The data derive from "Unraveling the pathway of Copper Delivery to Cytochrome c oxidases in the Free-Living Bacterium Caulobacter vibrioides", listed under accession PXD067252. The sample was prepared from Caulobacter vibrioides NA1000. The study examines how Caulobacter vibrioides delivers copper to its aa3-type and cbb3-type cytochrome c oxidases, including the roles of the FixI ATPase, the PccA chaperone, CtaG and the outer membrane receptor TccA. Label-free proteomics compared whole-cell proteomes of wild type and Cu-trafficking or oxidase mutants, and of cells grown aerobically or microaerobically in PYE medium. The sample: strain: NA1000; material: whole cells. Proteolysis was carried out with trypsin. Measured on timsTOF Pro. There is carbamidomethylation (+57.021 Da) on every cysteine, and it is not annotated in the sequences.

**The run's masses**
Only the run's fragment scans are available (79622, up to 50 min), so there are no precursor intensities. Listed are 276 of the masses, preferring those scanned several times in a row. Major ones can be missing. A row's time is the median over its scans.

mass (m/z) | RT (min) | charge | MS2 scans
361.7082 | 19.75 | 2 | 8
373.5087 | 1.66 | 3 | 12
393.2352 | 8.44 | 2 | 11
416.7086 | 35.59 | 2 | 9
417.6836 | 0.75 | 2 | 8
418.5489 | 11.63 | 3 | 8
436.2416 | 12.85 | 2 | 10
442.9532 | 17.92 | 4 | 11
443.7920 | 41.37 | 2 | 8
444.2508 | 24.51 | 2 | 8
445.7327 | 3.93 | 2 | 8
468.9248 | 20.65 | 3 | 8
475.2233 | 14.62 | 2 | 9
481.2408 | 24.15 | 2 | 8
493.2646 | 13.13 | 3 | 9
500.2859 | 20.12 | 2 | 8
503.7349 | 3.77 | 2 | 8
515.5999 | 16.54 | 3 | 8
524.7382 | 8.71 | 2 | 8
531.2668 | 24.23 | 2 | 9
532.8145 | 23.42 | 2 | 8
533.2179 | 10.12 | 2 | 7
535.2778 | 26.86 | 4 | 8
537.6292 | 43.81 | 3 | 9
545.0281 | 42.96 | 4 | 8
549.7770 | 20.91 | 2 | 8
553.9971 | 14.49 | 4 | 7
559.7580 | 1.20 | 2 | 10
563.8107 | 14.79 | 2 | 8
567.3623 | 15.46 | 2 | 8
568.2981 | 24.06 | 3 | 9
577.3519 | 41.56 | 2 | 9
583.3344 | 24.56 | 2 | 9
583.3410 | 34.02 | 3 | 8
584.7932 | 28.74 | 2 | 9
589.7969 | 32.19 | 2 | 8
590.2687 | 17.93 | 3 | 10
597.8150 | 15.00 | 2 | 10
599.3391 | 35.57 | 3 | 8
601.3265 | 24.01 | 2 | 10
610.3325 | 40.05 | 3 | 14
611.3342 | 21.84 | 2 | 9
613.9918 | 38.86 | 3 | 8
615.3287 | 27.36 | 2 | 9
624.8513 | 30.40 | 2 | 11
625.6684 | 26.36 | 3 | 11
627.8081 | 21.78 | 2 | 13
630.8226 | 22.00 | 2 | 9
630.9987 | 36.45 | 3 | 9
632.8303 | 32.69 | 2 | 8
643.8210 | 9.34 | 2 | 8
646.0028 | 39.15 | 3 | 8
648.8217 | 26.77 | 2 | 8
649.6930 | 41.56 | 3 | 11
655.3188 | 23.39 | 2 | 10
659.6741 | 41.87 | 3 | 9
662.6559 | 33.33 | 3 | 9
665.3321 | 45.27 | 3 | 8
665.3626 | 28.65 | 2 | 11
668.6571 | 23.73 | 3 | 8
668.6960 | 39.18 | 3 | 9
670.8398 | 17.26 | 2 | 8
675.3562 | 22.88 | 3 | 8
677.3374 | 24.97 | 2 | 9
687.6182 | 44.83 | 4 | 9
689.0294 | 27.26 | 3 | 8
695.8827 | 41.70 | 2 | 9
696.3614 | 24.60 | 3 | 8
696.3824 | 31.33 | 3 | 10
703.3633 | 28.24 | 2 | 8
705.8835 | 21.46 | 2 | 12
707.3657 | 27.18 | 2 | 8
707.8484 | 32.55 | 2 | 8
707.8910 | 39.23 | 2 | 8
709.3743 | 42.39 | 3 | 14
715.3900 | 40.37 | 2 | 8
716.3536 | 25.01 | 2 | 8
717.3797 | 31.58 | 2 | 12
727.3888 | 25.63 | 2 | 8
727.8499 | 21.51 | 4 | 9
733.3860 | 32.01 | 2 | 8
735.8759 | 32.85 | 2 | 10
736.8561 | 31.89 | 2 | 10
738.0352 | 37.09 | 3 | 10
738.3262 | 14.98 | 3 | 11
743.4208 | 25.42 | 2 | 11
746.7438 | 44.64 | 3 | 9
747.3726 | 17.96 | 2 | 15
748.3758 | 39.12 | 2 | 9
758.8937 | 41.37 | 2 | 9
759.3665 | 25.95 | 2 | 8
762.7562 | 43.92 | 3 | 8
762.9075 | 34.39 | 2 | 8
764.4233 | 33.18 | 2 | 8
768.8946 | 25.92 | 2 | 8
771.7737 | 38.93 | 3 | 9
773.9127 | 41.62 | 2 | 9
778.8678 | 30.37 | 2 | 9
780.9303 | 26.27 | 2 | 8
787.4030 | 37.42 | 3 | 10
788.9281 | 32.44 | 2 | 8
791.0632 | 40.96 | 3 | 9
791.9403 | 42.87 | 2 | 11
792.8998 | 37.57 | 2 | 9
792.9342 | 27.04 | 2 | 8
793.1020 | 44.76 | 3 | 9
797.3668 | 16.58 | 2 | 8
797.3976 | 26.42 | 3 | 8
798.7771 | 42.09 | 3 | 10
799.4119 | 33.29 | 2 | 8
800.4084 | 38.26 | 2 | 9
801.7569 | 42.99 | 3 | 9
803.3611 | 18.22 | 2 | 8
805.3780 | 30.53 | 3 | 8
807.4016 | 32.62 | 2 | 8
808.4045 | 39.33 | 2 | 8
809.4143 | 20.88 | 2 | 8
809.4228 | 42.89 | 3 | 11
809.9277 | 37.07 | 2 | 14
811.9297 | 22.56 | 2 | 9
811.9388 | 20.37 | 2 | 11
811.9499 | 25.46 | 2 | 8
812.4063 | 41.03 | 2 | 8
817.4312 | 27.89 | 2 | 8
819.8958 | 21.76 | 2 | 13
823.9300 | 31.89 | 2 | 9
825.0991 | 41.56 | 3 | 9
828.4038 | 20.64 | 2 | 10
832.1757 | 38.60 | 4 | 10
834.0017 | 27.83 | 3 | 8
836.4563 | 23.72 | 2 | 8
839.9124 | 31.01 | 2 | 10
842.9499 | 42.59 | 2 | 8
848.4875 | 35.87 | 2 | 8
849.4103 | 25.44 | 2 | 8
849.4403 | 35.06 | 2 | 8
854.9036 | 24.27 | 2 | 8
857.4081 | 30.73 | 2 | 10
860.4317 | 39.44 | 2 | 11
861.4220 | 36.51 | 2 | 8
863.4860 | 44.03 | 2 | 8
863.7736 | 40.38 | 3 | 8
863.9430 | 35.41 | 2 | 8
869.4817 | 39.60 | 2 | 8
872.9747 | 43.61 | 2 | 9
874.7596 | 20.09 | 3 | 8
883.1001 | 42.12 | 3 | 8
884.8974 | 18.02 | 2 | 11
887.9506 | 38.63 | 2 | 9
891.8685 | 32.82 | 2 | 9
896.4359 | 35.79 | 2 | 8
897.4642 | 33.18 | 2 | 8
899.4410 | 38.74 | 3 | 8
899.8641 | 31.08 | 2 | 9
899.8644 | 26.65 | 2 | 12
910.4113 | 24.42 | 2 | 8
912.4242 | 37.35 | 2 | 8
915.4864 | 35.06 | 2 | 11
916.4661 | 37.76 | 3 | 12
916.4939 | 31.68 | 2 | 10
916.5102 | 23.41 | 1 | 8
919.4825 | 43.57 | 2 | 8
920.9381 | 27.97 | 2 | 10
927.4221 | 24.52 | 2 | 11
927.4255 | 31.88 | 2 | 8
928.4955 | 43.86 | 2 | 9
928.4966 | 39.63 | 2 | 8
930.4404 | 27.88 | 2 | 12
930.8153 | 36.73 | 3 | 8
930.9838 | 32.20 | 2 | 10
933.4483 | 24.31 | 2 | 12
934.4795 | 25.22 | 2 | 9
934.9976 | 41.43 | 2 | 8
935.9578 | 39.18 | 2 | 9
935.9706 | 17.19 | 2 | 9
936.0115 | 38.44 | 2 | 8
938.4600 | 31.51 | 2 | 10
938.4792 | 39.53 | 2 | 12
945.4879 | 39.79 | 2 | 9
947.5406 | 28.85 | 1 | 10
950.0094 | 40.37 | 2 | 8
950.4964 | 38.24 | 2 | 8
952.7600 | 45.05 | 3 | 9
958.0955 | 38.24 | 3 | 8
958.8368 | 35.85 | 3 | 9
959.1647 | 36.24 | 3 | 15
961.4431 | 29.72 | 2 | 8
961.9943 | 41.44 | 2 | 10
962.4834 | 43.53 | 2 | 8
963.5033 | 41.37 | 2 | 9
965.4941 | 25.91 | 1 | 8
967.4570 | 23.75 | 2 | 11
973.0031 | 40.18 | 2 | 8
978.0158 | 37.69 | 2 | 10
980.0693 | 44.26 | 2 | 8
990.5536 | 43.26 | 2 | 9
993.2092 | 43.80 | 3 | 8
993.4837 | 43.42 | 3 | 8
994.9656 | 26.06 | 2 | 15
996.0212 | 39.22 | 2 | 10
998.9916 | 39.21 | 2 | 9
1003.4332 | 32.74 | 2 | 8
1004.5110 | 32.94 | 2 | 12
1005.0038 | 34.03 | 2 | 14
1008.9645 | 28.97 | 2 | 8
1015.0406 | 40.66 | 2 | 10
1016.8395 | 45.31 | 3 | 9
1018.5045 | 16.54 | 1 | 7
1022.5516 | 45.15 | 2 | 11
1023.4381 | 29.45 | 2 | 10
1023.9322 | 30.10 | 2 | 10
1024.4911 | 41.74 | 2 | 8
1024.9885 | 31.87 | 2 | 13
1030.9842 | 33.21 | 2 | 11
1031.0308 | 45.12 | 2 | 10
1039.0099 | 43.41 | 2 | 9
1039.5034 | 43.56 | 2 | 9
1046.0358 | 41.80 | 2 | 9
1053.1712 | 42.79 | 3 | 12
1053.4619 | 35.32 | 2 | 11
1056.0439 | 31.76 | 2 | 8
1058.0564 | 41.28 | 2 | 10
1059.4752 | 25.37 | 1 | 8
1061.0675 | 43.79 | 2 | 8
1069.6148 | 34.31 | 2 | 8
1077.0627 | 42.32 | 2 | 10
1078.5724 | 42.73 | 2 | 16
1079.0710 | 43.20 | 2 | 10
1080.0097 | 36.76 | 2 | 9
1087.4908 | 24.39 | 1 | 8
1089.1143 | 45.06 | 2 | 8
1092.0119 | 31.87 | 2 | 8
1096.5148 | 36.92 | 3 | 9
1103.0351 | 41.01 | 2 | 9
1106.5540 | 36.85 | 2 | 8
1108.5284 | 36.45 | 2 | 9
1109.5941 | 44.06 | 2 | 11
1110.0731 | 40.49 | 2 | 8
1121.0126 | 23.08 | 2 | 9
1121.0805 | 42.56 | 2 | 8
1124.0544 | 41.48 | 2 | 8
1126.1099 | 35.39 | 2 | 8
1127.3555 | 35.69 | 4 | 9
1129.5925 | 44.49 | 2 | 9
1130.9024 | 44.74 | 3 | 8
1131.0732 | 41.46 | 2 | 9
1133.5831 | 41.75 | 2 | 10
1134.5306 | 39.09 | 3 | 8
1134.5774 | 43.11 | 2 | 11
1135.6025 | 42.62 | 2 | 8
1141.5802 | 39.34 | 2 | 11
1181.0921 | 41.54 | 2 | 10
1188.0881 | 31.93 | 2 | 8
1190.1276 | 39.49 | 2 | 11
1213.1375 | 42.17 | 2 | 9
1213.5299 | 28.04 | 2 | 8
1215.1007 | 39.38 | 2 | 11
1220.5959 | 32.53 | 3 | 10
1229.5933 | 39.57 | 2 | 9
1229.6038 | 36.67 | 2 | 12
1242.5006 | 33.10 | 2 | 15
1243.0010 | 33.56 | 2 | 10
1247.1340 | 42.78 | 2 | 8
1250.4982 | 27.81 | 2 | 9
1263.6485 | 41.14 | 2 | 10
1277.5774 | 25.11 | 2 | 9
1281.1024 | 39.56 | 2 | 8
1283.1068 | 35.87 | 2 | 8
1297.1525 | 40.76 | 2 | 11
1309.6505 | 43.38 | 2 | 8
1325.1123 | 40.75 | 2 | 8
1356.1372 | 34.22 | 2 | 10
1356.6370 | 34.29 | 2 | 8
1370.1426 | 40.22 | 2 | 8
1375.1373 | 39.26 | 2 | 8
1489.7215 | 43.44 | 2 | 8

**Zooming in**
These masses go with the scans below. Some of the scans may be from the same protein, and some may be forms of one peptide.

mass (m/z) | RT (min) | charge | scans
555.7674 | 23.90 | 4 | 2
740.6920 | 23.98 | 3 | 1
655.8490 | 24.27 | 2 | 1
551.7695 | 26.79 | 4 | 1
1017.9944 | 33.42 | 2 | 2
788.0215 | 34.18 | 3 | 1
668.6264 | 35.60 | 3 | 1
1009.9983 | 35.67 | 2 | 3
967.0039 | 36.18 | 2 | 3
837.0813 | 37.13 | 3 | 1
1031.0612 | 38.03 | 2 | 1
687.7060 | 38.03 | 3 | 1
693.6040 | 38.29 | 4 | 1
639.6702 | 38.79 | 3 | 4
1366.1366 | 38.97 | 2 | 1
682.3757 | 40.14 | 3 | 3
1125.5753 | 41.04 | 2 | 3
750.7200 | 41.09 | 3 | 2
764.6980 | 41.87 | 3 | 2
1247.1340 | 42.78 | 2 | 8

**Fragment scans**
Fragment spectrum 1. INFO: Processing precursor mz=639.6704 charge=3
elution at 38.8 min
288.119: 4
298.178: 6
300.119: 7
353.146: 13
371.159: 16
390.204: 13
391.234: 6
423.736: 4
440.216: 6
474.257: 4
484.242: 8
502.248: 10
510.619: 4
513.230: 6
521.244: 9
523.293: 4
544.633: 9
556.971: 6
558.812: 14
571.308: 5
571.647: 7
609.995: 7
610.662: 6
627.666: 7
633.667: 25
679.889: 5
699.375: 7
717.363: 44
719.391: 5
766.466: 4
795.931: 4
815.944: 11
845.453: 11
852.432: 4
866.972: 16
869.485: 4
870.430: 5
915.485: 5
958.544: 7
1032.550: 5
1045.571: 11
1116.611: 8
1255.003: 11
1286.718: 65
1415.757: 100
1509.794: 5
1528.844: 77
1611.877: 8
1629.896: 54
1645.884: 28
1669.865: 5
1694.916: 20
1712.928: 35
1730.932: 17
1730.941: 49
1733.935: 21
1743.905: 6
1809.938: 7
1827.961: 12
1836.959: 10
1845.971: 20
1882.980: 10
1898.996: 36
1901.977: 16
Fragment annotation: 390.204: y4 | 521.244: y5 +M | 717.363: y7 +PV | 845.453: y8 +K | 958.544: y9 +L | 1045.571: y10 +S | 523.293: y10 2+ | 1116.611: y11 +A | 558.812: y11 2+ | 1286.718: y13 +GL | 1415.757: y14 +E | 1528.844: y15 +L | 1629.896: y16 +T | 1730.932: y17 +T | 1845.971: y18 +D | 288.119: b3 +ADT | 502.248: b5 +TL | 699.375: y14-H2O 2+ | 1611.877: y16-H2O | 1712.928: y17-H2O | 1827.961: y18-H2O | 371.159: b4-H2O | 484.242: b5-H2O | 1509.794: b15-H2O | 474.257: a5 | 633.667: p-H2O 3+
Hits:
  ADTTLEGLASLKPVMGEGK, probability 99%
Protein: acetyl-CoA C-acyltransferase (CCNA_03575, A0A0H3CFB3)

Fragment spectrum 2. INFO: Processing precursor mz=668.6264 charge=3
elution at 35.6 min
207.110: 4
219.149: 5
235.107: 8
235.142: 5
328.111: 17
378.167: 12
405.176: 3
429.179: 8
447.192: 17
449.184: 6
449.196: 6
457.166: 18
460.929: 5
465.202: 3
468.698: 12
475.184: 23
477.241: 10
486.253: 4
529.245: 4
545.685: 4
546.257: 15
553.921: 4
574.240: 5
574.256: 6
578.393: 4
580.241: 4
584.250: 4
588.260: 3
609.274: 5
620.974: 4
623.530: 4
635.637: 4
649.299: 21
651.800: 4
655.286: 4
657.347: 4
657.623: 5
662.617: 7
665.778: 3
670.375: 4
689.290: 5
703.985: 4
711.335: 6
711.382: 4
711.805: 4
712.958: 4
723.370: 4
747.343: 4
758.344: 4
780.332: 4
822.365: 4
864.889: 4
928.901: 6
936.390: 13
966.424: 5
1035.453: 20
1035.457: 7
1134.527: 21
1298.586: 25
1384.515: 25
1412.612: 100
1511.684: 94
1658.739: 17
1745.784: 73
Fragment annotation: 449.196: y3 +CNR | 936.390: y7 | 468.698: y7 2+ | 1035.453: y8 +V | 1134.527: y9 +V | 649.299: y10 2+ +Y | 1412.612: y11 +D | 1511.684: y12 +V | 1658.739: y13 +F | 1745.784: y14 +S | 747.343: y12-H2O 2+ | 864.889: y14-NH3 2+ | 928.901: y15-H2O 2+ | 328.111: b3-H2O | 475.184: b4-H2O | 574.256: b5-H2O | 689.290: b6-H2O | 662.617: p-H2O 3+ | 235.107: SF internal | 378.167: VDY internal
Hits:
  EESFVDYVVDKDECNR, probability 99%
Protein: acetyl-CoA C-acyltransferase (CCNA_03575, A0A0H3CFB3)

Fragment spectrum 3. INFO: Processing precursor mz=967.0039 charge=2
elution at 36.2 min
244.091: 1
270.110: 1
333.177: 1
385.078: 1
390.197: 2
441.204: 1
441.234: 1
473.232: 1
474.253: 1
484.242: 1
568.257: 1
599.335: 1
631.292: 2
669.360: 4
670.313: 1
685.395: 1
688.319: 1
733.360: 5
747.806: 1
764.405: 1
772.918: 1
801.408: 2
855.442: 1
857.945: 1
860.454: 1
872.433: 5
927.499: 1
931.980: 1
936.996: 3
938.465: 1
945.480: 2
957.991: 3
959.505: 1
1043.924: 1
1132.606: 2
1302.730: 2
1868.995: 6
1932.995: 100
Compared with scan 1, this peptide measures about 16.00 Da heavier. Recurring here: scan 1's y4. Moved by the same mass: that scan's y7 to 733.360, y11 to 1132.606, y13 to 1302.730.
Fragment annotation: 333.177: y3 +EGK | 390.197: y4 +G | 733.360: y7 +PVM[Oxidation] | 1132.606: y11 | 1302.730: y13 +GL | 772.918: y15 2+ +LE | 631.292: b6 | 688.319: b7 +G | 801.408: b8 +L | 872.433: b9 +A | 473.232: y5-CH4SO | 669.360: y7-CH4SO | 764.405: y15-NH3 2+ | 270.110: b3-H2O | 484.242: b5-H2O | 670.313: b7-H2O | 957.991: p-H2O 2+ | 1932.995: p
Hits:
  ADTTLEGLASLKPVM[Oxidation]GEGK, probability 90%
Protein: acetyl-CoA C-acyltransferase (CCNA_03575, A0A0H3CFB3)

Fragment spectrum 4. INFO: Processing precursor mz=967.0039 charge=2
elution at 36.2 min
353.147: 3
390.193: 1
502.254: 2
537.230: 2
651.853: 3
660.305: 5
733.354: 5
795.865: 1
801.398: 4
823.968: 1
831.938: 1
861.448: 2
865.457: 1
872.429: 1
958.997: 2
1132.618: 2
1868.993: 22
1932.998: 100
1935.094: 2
Same precursor as scan 3 and at about the same time. Recurring here: that scan's b8, b9, y4, y7 and y11.
Fragment annotation: 390.193: y4 | 537.230: y5 +M[Oxidation] | 733.354: y7 +PV | 861.448: y8 +K | 1132.618: y11 +ASL | 651.853: y13 2+ +GL | 502.254: b5 | 801.398: b8 +EGL | 872.429: b9 +A | 865.457: y17-NH3 2+ | 1932.998: p
Hits:
  ADTTLEGLASLKPVM[Oxidation]GEGK, probability 90%
Protein: acetyl-CoA C-acyltransferase (CCNA_03575, A0A0H3CFB3)

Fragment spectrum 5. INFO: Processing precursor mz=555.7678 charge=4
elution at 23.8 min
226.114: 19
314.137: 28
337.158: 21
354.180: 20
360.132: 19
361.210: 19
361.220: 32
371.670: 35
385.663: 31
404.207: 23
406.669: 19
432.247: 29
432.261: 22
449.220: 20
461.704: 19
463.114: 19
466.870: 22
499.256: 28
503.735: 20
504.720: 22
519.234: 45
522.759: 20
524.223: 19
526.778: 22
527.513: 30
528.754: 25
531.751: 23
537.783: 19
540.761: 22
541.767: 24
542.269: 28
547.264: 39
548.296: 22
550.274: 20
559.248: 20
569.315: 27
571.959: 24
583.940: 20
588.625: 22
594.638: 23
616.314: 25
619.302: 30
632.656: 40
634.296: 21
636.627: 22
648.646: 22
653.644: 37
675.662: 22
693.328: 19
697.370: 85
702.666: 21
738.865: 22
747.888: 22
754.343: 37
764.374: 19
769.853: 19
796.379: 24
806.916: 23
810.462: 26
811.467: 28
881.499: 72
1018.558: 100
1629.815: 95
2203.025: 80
Fragment annotation: 361.220: y3 +VSR | 432.261: y4 +A | 569.315: y5 +H | 697.370: y6 +Q | 810.462: y7 +I | 881.499: y8 +A | 1018.558: y9 +H | 1629.815: y16 | 702.666: y20 3+ | 653.644: b20 3+ | 432.247: y8-H2O 2+
Hits:
  GGFNNTHGAAM[Oxidation]AGHAIQHAVSR, probability 90%
Protein: acetyl-CoA C-acyltransferase (CCNA_03575, A0A0H3CFB3)

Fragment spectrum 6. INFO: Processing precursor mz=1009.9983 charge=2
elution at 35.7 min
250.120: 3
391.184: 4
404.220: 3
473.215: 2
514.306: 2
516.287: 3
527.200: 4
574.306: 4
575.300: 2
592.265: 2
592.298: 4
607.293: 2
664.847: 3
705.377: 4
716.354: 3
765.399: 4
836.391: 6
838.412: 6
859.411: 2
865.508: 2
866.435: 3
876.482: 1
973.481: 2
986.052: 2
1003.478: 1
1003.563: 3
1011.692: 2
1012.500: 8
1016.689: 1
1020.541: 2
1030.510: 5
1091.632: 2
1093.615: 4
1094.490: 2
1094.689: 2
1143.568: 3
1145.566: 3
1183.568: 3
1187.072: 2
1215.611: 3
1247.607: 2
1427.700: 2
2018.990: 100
Fragment annotation: 404.220: y4 | 592.298: y6 +GM | 973.481: y9 +HPF | 1143.568: y11 +IG | 1183.568: b12 | 1427.700: b14 +PF | 473.215: b4-H2O | 859.411: b9-NH3 | 250.120: a2 | 2018.990: p
Hits:
  YNVNGGSIAIGHPFGMTGAR, probability 90%
Protein: acetyl-CoA C-acyltransferase (CCNA_03575, A0A0H3CFB3)

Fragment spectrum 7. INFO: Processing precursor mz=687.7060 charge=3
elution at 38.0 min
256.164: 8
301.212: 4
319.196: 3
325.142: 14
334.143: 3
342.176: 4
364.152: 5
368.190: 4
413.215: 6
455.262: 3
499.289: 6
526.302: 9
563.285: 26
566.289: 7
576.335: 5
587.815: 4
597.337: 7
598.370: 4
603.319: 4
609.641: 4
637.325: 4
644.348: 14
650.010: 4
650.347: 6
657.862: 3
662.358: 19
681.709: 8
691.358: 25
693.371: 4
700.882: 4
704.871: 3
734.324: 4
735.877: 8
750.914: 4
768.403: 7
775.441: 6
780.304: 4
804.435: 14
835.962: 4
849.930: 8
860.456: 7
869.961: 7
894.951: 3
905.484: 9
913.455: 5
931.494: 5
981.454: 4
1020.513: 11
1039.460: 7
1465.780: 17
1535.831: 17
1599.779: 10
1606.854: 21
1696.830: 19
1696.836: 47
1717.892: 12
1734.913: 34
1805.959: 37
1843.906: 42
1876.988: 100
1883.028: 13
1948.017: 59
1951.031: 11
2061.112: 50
Fragment annotation: 319.196: y3 +ATK | 563.285: y5 +PM[Oxidation] | 662.358: y6 +V | 775.441: y7 +I | 1535.831: y14 | 768.403: y14 2+ | 1606.854: y15 +A | 1734.913: y16 +Q | 1805.959: y17 +A | 1876.988: y18 +A | 1948.017: y19 +A | 650.010: y19 3+ | 256.164: b3 +IAA | 455.262: b5 +AQ | 526.302: b6 +A | 597.337: b7 +A | 499.289: y5-CH4SO | 644.348: y6-H2O | 1717.892: y16-NH3 | 894.951: y17-NH3 2+ | 637.325: b8-NH3 | 681.709: p-H2O 3+ | 2061.112: p | 342.176: AAAQ internal | 650.347: y19 3+ M+1
Hits:
  IAAAQAAGLFKDEIVPM[Oxidation]ATK, probability 99%
Protein: acetyl-CoA C-acyltransferase (CCNA_03575, A0A0H3CFB3)
Another precursor seems to contribute: TDFPMGNHQDLIDSITQK, charge 3, m/z 687.33; its peaks: 364.152: b3 | 576.335: y5 | 1599.779: y14 | 1696.836: y15 | 1843.906: y16

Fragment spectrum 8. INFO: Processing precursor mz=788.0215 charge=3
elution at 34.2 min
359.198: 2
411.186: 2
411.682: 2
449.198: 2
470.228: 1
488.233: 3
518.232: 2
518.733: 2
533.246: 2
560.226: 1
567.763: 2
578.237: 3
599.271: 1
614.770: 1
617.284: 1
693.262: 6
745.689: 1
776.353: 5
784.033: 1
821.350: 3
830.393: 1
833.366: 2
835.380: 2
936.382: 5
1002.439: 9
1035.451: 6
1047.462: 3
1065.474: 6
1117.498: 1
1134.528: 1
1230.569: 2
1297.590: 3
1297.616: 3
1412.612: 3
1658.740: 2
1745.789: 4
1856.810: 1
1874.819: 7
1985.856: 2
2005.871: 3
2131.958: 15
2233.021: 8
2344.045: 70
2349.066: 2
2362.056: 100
Against scan 2, this peptide measures about 358.19 Da heavier. Shared peaks include scan 2's y3, y7, y8, y9, y11, y13 and y14.
Fragment annotation: 449.198: y3 +CNR | 578.237: y4 +E | 693.262: y5 +D | 821.350: y6 +K | 411.186: y6 2+ | 936.382: y7 +D | 1035.451: y8 +V | 518.232: y8 2+ | 1134.528: y9 +V | 567.763: y9 2+ | 1297.590: y10 +Y | 1412.612: y11 +D | 1658.740: y13 +FV | 1745.789: y14 +S | 1874.819: y15 +E | 1002.439: y16 2+ +E | 2131.958: y17 +K | 2233.021: y18 +T | 359.198: b3 +ETK | 488.233: b4 +E | 617.284: b5 +E | 1065.474: b9 | 533.246: b9 2+ | 614.770: b10 2+ +Y | 560.226: y4-H2O | 1117.498: y9-NH3 | 1856.810: y15-H2O | 1985.856: y16-H2O | 470.228: b4-H2O | 599.271: b5-H2O | 833.366: b7-H2O | 1047.462: b9-H2O | 2362.056: p | 518.733: y8 2+ M+1
Hits:
  ETKEESFVDYVVDKDECNR, probability 99%
Protein: acetyl-CoA C-acyltransferase (CCNA_03575, A0A0H3CFB3)

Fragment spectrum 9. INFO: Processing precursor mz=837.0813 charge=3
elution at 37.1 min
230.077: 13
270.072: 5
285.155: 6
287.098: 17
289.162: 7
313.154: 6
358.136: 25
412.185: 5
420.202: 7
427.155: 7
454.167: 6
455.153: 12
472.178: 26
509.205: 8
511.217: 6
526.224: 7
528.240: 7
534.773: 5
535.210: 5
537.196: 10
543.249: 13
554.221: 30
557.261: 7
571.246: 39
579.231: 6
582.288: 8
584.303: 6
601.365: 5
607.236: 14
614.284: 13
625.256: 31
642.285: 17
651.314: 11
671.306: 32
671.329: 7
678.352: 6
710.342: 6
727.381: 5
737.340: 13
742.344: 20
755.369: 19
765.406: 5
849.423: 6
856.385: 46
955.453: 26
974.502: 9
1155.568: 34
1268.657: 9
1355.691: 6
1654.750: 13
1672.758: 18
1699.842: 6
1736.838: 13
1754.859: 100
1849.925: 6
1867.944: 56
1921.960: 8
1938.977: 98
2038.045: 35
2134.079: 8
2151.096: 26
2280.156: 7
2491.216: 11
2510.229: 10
Fragment annotation: 289.162: y2 +NR | 420.202: y3 +M | 557.261: y4 +H | 614.284: y5 +G | 671.306: y6 +G | 742.344: y7 +A | 856.385: y8 +N | 955.453: y9 +V | 534.773: y10 2+ +L | 1155.568: y11 +S | 1268.657: y12 +I | 1355.691: y13 +S | 678.352: y13 2+ | 849.423: y17 2+ | 1754.859: y18 +G | 1867.944: y19 +I | 1938.977: y20 +A | 2038.045: y21 +V | 2280.156: y24 +GAN | 230.077: b2 +ND | 287.098: b3 +G | 358.136: b4 +A | 472.178: b5 +N | 571.246: b6 +V | 642.285: b7 +A | 755.369: b8 +I | 1736.838: y18-H2O | 1849.925: y19-H2O | 1921.960: y20-NH3 | 2134.079: y22-H2O | 270.072: b3-NH3 | 454.167: b5-H2O | 455.153: b5-NH3 | 554.221: b6-NH3 | 625.256: b7-NH3 | 543.249: a6 | 285.155: ANV internal
Hits:
  NDGANVAIGGGVESISLVNAGGHMNR, probability 99%
Protein: acetyl-CoA C-acyltransferase (CCNA_03575, A0A0H3CFB3)

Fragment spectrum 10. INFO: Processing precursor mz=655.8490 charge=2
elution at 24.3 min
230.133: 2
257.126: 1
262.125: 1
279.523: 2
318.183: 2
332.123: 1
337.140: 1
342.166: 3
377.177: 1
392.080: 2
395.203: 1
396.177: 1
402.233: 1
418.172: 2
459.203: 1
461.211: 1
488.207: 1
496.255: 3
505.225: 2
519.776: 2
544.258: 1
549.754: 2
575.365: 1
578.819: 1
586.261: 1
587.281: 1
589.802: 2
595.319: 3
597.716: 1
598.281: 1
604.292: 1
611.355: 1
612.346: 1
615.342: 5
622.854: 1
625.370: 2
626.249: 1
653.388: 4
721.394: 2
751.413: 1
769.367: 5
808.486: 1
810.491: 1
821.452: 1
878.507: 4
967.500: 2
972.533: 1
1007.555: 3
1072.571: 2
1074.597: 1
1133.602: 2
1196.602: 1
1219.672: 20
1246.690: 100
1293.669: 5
Fragment annotation: 496.255: y4 | 595.319: y5 +V | 878.507: y8 +AVI | 1007.555: y9 +E | 586.261: b5-NH3 | 1072.571: b10-CH4SO
Hits:
  M[Oxidation]REAVIVSYAR, probability 90%
Protein: acetyl-CoA C-acyltransferase (CCNA_03575, A0A0H3CFB3)

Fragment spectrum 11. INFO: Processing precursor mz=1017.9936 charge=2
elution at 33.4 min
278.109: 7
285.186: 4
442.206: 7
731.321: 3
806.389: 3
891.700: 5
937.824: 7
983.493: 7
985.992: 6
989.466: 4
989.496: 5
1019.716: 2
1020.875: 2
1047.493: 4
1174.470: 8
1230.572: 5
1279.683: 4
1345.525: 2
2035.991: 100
Fragment annotation: 989.466: y9 | 278.109: b2 +YN | 989.496: b10 | 1279.683: y13-CH4SO | 985.992: p-CH4SO 2+
Hits:
  YNVNGGSIAIGHPFGM[Oxidation]TGAR, probability 60%
  other, probability 40%
Protein: acetyl-CoA C-acyltransferase (CCNA_03575, A0A0H3CFB3), if the peptide is right

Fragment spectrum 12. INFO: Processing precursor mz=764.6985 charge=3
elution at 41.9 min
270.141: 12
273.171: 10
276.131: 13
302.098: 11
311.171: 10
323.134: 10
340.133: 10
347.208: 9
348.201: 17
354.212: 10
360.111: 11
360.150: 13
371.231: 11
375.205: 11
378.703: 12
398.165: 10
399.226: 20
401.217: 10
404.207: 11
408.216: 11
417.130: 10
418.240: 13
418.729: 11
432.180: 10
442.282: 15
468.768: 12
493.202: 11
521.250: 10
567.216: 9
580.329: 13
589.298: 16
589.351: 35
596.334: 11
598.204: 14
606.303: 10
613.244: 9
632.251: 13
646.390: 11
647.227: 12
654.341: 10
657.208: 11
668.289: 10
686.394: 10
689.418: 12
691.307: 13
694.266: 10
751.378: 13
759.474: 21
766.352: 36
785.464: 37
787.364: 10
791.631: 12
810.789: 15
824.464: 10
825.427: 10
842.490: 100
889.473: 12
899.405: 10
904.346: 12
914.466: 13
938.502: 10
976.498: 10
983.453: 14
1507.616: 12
Fragment annotation: 442.282: y4 | 589.351: y5 +F | 785.464: y7 +PV | 842.490: y8 +G | 580.329: y11 2+ +M[Oxidation]GI | 276.131: b3 +GFA | 375.205: b4 +V | 1507.616: b15 | 354.212: y3-NH3 | 347.208: a4 | 401.217: GPVF internal
Hits:
  GFAVAGCEPDEM[Oxidation]GIGPVFAVPR, probability 90%
Protein: acetyl-CoA C-acyltransferase (CCNA_03575, A0A0H3CFB3)

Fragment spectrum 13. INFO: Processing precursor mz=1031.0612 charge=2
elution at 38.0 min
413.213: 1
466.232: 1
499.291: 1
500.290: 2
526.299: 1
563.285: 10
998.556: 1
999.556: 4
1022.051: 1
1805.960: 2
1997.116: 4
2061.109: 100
The same neutral mass as scan 7, in a different charge state and at about the same time. Shared peaks include scan 7's b6, y5 and y17.
Fragment annotation: 466.232: y4 | 563.285: y5 +P | 1805.960: y17 | 526.299: b6 | 499.291: y5-CH4SO | 1022.051: p-H2O 2+ | 2061.109: p
Hits:
  IAAAQAAGLFKDEIVPM[Oxidation]ATK, probability 60%
  other, probability 40%
Protein: acetyl-CoA C-acyltransferase (CCNA_03575, A0A0H3CFB3), if the peptide is right

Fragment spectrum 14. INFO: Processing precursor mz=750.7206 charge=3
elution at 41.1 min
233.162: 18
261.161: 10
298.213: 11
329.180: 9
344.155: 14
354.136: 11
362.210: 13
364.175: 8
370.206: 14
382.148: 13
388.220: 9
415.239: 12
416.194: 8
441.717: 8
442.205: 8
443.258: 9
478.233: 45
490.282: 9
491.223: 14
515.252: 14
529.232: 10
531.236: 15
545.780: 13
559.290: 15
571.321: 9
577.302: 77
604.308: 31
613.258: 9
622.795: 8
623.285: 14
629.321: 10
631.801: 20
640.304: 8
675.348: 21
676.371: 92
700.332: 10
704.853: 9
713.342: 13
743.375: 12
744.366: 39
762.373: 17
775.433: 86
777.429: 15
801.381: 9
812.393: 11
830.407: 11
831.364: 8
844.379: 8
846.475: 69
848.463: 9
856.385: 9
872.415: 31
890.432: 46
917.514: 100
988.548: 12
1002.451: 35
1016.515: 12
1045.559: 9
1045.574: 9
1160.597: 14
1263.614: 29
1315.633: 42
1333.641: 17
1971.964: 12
Fragment annotation: 478.233: y4 | 577.302: y5 +V | 676.371: y6 +V | 775.433: y7 +V | 388.220: y7 2+ | 846.475: y8 +A | 917.514: y9 +A | 988.548: y10 +A | 1045.574: y11 +G | 1160.597: y12 +D | 261.161: b2 +FI | 362.210: b3 +T | 604.308: b6 +AGN | 675.348: b7 +A | 762.373: b8 +S | 890.432: b9 +Q | 1333.641: b14 | 329.180: y3-H2O | 559.290: y5-H2O | 1971.964: y21-H2O | 415.239: b4-H2O | 744.366: b8-H2O | 872.415: b9-H2O | 1315.633: b14-H2O | 233.162: a2 | 298.213: VVV internal | 344.155: TAGN internal
Hits:
  FITAGNASQLSDGAAAVVVMEAK, probability 99%
Protein: acetyl-CoA C-acyltransferase (CCNA_03575, A0A0H3CFB3)

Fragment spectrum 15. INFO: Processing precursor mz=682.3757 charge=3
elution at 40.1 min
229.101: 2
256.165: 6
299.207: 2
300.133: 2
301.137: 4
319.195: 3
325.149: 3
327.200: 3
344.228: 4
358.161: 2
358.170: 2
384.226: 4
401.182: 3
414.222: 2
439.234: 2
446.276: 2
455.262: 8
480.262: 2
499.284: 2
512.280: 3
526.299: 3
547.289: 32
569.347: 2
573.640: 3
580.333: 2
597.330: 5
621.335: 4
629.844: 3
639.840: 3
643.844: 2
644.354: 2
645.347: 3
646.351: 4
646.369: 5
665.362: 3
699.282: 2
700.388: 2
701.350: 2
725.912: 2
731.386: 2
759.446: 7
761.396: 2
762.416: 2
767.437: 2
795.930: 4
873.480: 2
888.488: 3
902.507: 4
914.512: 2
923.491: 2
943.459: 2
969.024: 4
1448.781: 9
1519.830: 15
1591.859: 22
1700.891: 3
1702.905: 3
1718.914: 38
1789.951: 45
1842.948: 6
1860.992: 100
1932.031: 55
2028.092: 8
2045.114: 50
Against scan 7, this peptide measures about 15.99 Da lighter. The peaks in common include that scan's b3, b5, b6, b7 and y3. Moved by the same mass: that scan's y5 to 547.289, y7 to 759.446, y14 to 1519.830, y16 to 1718.914, y17 to 1789.951.
Fragment annotation: 319.195: y3 +ATK | 547.289: y5 +PM | 646.351: y6 +V | 759.446: y7 +I | 888.488: y8 +E | 639.840: y11 2+ +FKD | 1448.781: y13 +GL | 1519.830: y14 +A | 795.930: y15 2+ +A | 1718.914: y16 +Q | 1789.951: y17 +A | 1860.992: y18 +A | 1932.031: y19 +A | 256.165: b3 +IAA | 327.200: b4 +A | 455.262: b5 +Q | 526.299: b6 +A | 597.330: b7 +A | 767.437: b9 +GL | 914.512: b10 +F | 643.844: b13 2+ +KDE | 700.388: b14 2+ +I | 1700.891: y16-H2O | 1842.948: y18-H2O | 299.207: a4 | 2045.114: p | 229.101: PM internal | 358.161: DEI internal | 401.182: PMAT internal | 446.276: GLFK internal
Hits:
  IAAAQAAGLFKDEIVPMATK, probability 99%
Protein: acetyl-CoA C-acyltransferase (CCNA_03575, A0A0H3CFB3)

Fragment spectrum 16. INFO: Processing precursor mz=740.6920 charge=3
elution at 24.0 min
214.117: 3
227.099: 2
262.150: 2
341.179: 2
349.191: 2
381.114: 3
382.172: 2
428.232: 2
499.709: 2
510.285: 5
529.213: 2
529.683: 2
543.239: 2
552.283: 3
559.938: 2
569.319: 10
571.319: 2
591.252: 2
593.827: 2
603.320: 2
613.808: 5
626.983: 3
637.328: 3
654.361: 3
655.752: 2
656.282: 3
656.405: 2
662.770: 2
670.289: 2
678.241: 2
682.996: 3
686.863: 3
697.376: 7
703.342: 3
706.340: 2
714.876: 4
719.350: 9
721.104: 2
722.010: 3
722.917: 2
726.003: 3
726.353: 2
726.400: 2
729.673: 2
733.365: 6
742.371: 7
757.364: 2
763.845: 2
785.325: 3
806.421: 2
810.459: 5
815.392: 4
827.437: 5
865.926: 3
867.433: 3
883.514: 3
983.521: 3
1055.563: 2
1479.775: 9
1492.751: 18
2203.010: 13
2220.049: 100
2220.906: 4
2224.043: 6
Same neutral mass as scan 5, at another charge and at about the same time. Shared peaks include that scan's y5, y6 and y7.
Fragment annotation: 262.150: y2 +SR | 569.319: y5 +HAV | 697.376: y6 +Q | 349.191: y6 2+ | 810.459: y7 +I | 1492.751: y15 | 815.392: y16 2+ +H | 865.926: y17 2+ +T | 591.252: b6 | 785.325: b8 +HG | 670.289: b14 2+ | 552.283: y5-NH3 | 529.213: b11-NH3 2+ | 719.350: p-CH4SO 3+ | 2220.049: p
Hits:
  GGFNNTHGAAM[Oxidation]AGHAIQHAVSR, probability 90%
Protein: acetyl-CoA C-acyltransferase (CCNA_03575, A0A0H3CFB3)
Another precursor seems to contribute: AVQQAGVAGQPADLR, charge 2, m/z 740.90; its peaks: 571.319: y5 | 654.361: b7 | 827.437: y8 | 983.521: y10

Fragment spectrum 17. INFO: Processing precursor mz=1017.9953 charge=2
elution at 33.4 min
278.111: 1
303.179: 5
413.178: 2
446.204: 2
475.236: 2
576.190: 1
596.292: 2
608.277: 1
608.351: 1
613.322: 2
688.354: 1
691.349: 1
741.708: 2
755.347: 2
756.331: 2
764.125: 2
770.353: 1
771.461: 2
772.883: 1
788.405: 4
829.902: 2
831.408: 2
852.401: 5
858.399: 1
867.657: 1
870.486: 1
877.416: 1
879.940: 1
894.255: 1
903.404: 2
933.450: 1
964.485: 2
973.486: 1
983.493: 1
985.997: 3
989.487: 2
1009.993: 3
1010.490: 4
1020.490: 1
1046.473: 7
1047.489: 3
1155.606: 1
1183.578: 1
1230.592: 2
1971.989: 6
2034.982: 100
Fragment annotation: 303.179: y3 +GAR | 608.277: y6 +GM[Oxidation]T | 755.347: y7 +F | 852.401: y8 +P | 1046.473: y10 +GH | 1230.592: y12 +AI | 772.883: y16 2+ | 829.902: y17 2+ +N | 278.111: b2 +YN | 989.487: b10 | 1183.578: b12 +GH | 691.349: y7-CH4SO | 788.405: y8-CH4SO | 858.399: b9-H2O
Hits:
  YNVNGGSIAIGHPFGM[Oxidation]TGAR, probability 90%
Protein: acetyl-CoA C-acyltransferase (CCNA_03575, A0A0H3CFB3)

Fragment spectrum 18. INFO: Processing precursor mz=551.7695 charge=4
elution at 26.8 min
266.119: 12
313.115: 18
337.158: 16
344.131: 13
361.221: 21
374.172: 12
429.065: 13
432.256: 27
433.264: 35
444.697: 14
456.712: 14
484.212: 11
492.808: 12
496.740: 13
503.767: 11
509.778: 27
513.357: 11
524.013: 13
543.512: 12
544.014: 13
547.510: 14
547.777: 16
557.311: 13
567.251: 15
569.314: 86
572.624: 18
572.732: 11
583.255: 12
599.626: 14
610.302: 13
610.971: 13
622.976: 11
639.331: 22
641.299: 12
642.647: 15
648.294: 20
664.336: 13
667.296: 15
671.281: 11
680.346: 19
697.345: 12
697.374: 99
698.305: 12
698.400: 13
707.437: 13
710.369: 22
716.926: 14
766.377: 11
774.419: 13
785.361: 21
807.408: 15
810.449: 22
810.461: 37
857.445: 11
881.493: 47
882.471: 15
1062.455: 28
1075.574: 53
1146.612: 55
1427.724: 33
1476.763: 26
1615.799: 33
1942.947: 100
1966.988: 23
Compared with scan 5, this peptide measures about 15.99 Da lighter. Shared peaks include scan 5's y3, y4, y5, y6, y7 and y8. Moved by the same mass, divided by the ion's charge: that scan's y20 3+ to 697.345.
Fragment annotation: 361.221: y3 +VSR | 432.256: y4 +A | 569.314: y5 +H | 697.374: y6 +Q | 810.461: y7 +I | 881.493: y8 +A | 509.778: y9 2+ +H | 1075.574: y10 +G | 1146.612: y11 +A | 639.331: y12 2+ +M | 710.369: y14 2+ +AA | 1476.763: y15 +G | 807.408: y16 2+ +H | 610.302: y18 3+ +NT | 697.345: y20 3+ +FN | 680.346: y6-NH3 | 547.510: p-NH3 4+
Hits:
  GGFNNTHGAAMAGHAIQHAVSR, probability 99%
Protein: acetyl-CoA C-acyltransferase (CCNA_03575, A0A0H3CFB3)

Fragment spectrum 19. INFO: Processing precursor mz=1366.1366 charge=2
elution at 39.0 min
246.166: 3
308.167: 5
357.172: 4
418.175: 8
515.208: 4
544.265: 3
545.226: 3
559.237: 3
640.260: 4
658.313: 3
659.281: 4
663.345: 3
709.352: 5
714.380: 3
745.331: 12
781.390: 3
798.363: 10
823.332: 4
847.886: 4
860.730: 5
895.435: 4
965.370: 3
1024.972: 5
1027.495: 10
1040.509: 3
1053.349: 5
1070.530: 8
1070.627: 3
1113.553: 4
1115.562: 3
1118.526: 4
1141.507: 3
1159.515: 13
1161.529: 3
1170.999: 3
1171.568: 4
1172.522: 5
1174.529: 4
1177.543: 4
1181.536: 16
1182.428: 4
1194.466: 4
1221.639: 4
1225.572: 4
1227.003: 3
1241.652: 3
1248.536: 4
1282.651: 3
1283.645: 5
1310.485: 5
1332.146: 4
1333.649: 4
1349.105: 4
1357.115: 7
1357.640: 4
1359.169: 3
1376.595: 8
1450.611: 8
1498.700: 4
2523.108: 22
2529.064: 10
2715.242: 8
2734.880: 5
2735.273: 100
Fragment annotation: 1118.526: y11 | 1282.651: b13 | 1498.700: y16-CH4SO | 1172.522: y24-NH3 2+ | 709.352: b8-H2O | 1357.115: p-H2O 2+ | 1357.640: p-NH3 2+
Hits:
  AGLEGAEVEDVVLGCGGPEGATGM[Oxidation]NVAR, probability 60%
  other, probability 40%
Protein: acetyl-CoA C-acyltransferase (CCNA_03575, A0A0H3CFB3), if the peptide is right

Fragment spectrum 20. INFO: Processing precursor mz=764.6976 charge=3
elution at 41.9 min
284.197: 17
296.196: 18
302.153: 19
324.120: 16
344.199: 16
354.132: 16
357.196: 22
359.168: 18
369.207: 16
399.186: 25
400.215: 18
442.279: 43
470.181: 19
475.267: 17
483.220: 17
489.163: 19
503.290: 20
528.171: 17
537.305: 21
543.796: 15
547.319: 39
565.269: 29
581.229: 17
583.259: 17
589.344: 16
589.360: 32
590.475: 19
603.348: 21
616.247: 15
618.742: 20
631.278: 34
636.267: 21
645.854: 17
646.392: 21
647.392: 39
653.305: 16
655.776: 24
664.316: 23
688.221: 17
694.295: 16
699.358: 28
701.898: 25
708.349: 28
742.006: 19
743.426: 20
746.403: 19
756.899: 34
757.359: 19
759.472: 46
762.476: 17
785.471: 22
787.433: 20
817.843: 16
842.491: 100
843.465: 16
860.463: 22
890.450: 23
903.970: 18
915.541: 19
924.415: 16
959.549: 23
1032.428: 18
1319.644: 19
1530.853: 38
Same precursor as scan 12 and at about the same time. Shared peaks include scan 12's y4, y5, y7 and y8.
Fragment annotation: 442.279: y4 | 589.344: y5 +F | 785.471: y7 +PV | 842.491: y8 +G | 357.196: b4-H2O
Hits:
  GFAVAGCEPDEM[Oxidation]GIGPVFAVPR, probability 60%
  other, probability 40%
Protein: acetyl-CoA C-acyltransferase (CCNA_03575, A0A0H3CFB3), if the peptide is right

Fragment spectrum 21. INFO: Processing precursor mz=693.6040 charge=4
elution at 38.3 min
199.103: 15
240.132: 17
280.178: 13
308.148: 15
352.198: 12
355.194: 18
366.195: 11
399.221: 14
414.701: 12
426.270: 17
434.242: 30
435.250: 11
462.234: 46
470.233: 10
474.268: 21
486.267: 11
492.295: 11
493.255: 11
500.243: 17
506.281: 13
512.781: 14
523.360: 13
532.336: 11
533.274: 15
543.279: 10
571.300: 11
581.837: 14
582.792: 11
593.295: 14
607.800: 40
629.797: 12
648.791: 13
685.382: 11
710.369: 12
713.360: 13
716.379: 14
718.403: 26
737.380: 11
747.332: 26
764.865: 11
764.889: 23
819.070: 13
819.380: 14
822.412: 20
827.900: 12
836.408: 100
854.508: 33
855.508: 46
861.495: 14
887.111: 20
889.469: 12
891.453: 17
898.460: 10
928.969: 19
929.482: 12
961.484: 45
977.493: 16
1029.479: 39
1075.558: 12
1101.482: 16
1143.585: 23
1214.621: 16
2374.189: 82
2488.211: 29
Fragment annotation: 836.408: y8 | 1143.585: y11 +IGH | 1214.621: y12 +A | 607.800: y12 2+ | 764.889: y16 2+ | 716.379: y21 3+ | 2488.211: y24 +DPE | 399.221: b4 | 819.380: y8-NH3 | 898.460: b8-H2O | 891.453: b18-NH3 2+
Hits:
  LGIDPEKYNVNGGSIAIGHPFGMTGAR, probability 90%
Protein: acetyl-CoA C-acyltransferase (CCNA_03575, A0A0H3CFB3)

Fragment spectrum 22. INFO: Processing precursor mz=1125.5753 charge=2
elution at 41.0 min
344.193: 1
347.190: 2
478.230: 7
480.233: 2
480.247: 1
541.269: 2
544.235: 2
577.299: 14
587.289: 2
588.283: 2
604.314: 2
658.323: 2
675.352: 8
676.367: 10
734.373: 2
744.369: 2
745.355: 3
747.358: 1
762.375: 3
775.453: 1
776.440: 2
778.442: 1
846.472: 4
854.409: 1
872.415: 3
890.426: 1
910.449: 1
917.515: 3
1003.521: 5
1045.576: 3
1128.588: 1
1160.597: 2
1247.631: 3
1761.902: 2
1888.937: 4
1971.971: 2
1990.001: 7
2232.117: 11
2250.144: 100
The same neutral mass as scan 14, at another charge and at about the same time. Shared peaks include scan 14's b9, y4, y5, y6, y8, y9, y11 and y12.
Fragment annotation: 347.190: y3 +EAK | 478.230: y4 +M | 577.299: y5 +V | 676.367: y6 +V | 775.453: y7 +V | 846.472: y8 +A | 917.515: y9 +A | 1045.576: y11 +GA | 1160.597: y12 +D | 1247.631: y13 +S | 1888.937: y20 | 1990.001: y21 +T | 604.314: b6 | 675.352: b7 +A | 762.375: b8 +S | 890.426: b9 +Q | 1003.521: b10 +L | 1971.971: y21-H2O | 344.193: b3-H2O | 587.289: b6-NH3 | 658.323: b7-NH3 | 744.369: b8-H2O | 745.355: b8-NH3 | 872.415: b9-H2O | 2250.144: p
Hits:
  FITAGNASQLSDGAAAVVVMEAK, probability 99%
Protein: acetyl-CoA C-acyltransferase (CCNA_03575, A0A0H3CFB3)

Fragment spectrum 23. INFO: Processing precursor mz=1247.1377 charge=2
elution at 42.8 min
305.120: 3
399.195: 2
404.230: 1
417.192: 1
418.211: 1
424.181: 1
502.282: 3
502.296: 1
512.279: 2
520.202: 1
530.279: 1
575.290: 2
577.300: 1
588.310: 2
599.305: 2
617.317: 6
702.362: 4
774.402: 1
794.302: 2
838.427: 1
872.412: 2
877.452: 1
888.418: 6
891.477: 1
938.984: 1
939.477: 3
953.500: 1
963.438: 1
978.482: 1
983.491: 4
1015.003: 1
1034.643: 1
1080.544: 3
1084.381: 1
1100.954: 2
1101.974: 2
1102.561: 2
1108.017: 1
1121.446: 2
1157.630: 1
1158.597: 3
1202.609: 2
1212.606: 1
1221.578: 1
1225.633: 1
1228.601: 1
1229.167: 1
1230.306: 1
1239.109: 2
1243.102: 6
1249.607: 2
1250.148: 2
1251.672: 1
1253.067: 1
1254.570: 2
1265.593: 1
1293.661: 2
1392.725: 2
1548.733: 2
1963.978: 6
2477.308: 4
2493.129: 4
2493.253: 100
Fragment annotation: no assignments
Hits: no reliable match

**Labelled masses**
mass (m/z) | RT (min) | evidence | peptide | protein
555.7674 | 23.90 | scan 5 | GGFNNTHGAAM[Oxidation]AGHAIQHAVSR | acetyl-CoA C-acyltransferase (A0A0H3CFB3)
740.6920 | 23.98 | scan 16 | GGFNNTHGAAM[Oxidation]AGHAIQHAVSR | acetyl-CoA C-acyltransferase (A0A0H3CFB3)
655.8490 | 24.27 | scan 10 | M[Oxidation]REAVIVSYAR | acetyl-CoA C-acyltransferase (A0A0H3CFB3)
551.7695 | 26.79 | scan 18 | GGFNNTHGAAMAGHAIQHAVSR | acetyl-CoA C-acyltransferase (A0A0H3CFB3)
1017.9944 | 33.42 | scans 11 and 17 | YNVNGGSIAIGHPFGM[Oxidation]TGAR | acetyl-CoA C-acyltransferase (A0A0H3CFB3)
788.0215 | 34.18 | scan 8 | ETKEESFVDYVVDKDECNR | acetyl-CoA C-acyltransferase (A0A0H3CFB3)
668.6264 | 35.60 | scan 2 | EESFVDYVVDKDECNR | acetyl-CoA C-acyltransferase (A0A0H3CFB3)
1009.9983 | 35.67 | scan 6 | YNVNGGSIAIGHPFGMTGAR | acetyl-CoA C-acyltransferase (A0A0H3CFB3)
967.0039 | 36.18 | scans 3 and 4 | ADTTLEGLASLKPVM[Oxidation]GEGK | acetyl-CoA C-acyltransferase (A0A0H3CFB3)
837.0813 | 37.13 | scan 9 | NDGANVAIGGGVESISLVNAGGHMNR | acetyl-CoA C-acyltransferase (A0A0H3CFB3)
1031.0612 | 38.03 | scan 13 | IAAAQAAGLFKDEIVPM[Oxidation]ATK (uncertain) | acetyl-CoA C-acyltransferase (A0A0H3CFB3), if the peptide is right
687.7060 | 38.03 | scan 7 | IAAAQAAGLFKDEIVPM[Oxidation]ATK | acetyl-CoA C-acyltransferase (A0A0H3CFB3)
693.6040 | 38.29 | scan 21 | LGIDPEKYNVNGGSIAIGHPFGMTGAR | acetyl-CoA C-acyltransferase (A0A0H3CFB3)
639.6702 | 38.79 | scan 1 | ADTTLEGLASLKPVMGEGK | acetyl-CoA C-acyltransferase (A0A0H3CFB3)
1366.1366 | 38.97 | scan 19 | AGLEGAEVEDVVLGCGGPEGATGM[Oxidation]NVAR (uncertain) | acetyl-CoA C-acyltransferase (A0A0H3CFB3), if the peptide is right
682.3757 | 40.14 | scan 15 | IAAAQAAGLFKDEIVPMATK | acetyl-CoA C-acyltransferase (A0A0H3CFB3)
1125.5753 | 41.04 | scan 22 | FITAGNASQLSDGAAAVVVMEAK | acetyl-CoA C-acyltransferase (A0A0H3CFB3)
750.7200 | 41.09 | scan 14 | FITAGNASQLSDGAAAVVVMEAK | acetyl-CoA C-acyltransferase (A0A0H3CFB3)
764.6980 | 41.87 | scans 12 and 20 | GFAVAGCEPDEM[Oxidation]GIGPVFAVPR | acetyl-CoA C-acyltransferase (A0A0H3CFB3)
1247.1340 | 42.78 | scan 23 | no label | -

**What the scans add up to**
- Scans 1, 2, 3, 4, 5, 6, 7, 8, 9, 10, 12, 14, 15, 16, 17, 18, 21 and 22: 11 peptides of acetyl-CoA C-acyltransferase (CCNA_03575, A0A0H3CFB3). These scans cover residues 1-11, 20-41, 106-131, 179-198, 205-265, 280-301 and 333-359 of its 395 residues. Scans 11, 13, 19 and 20 may belong here too.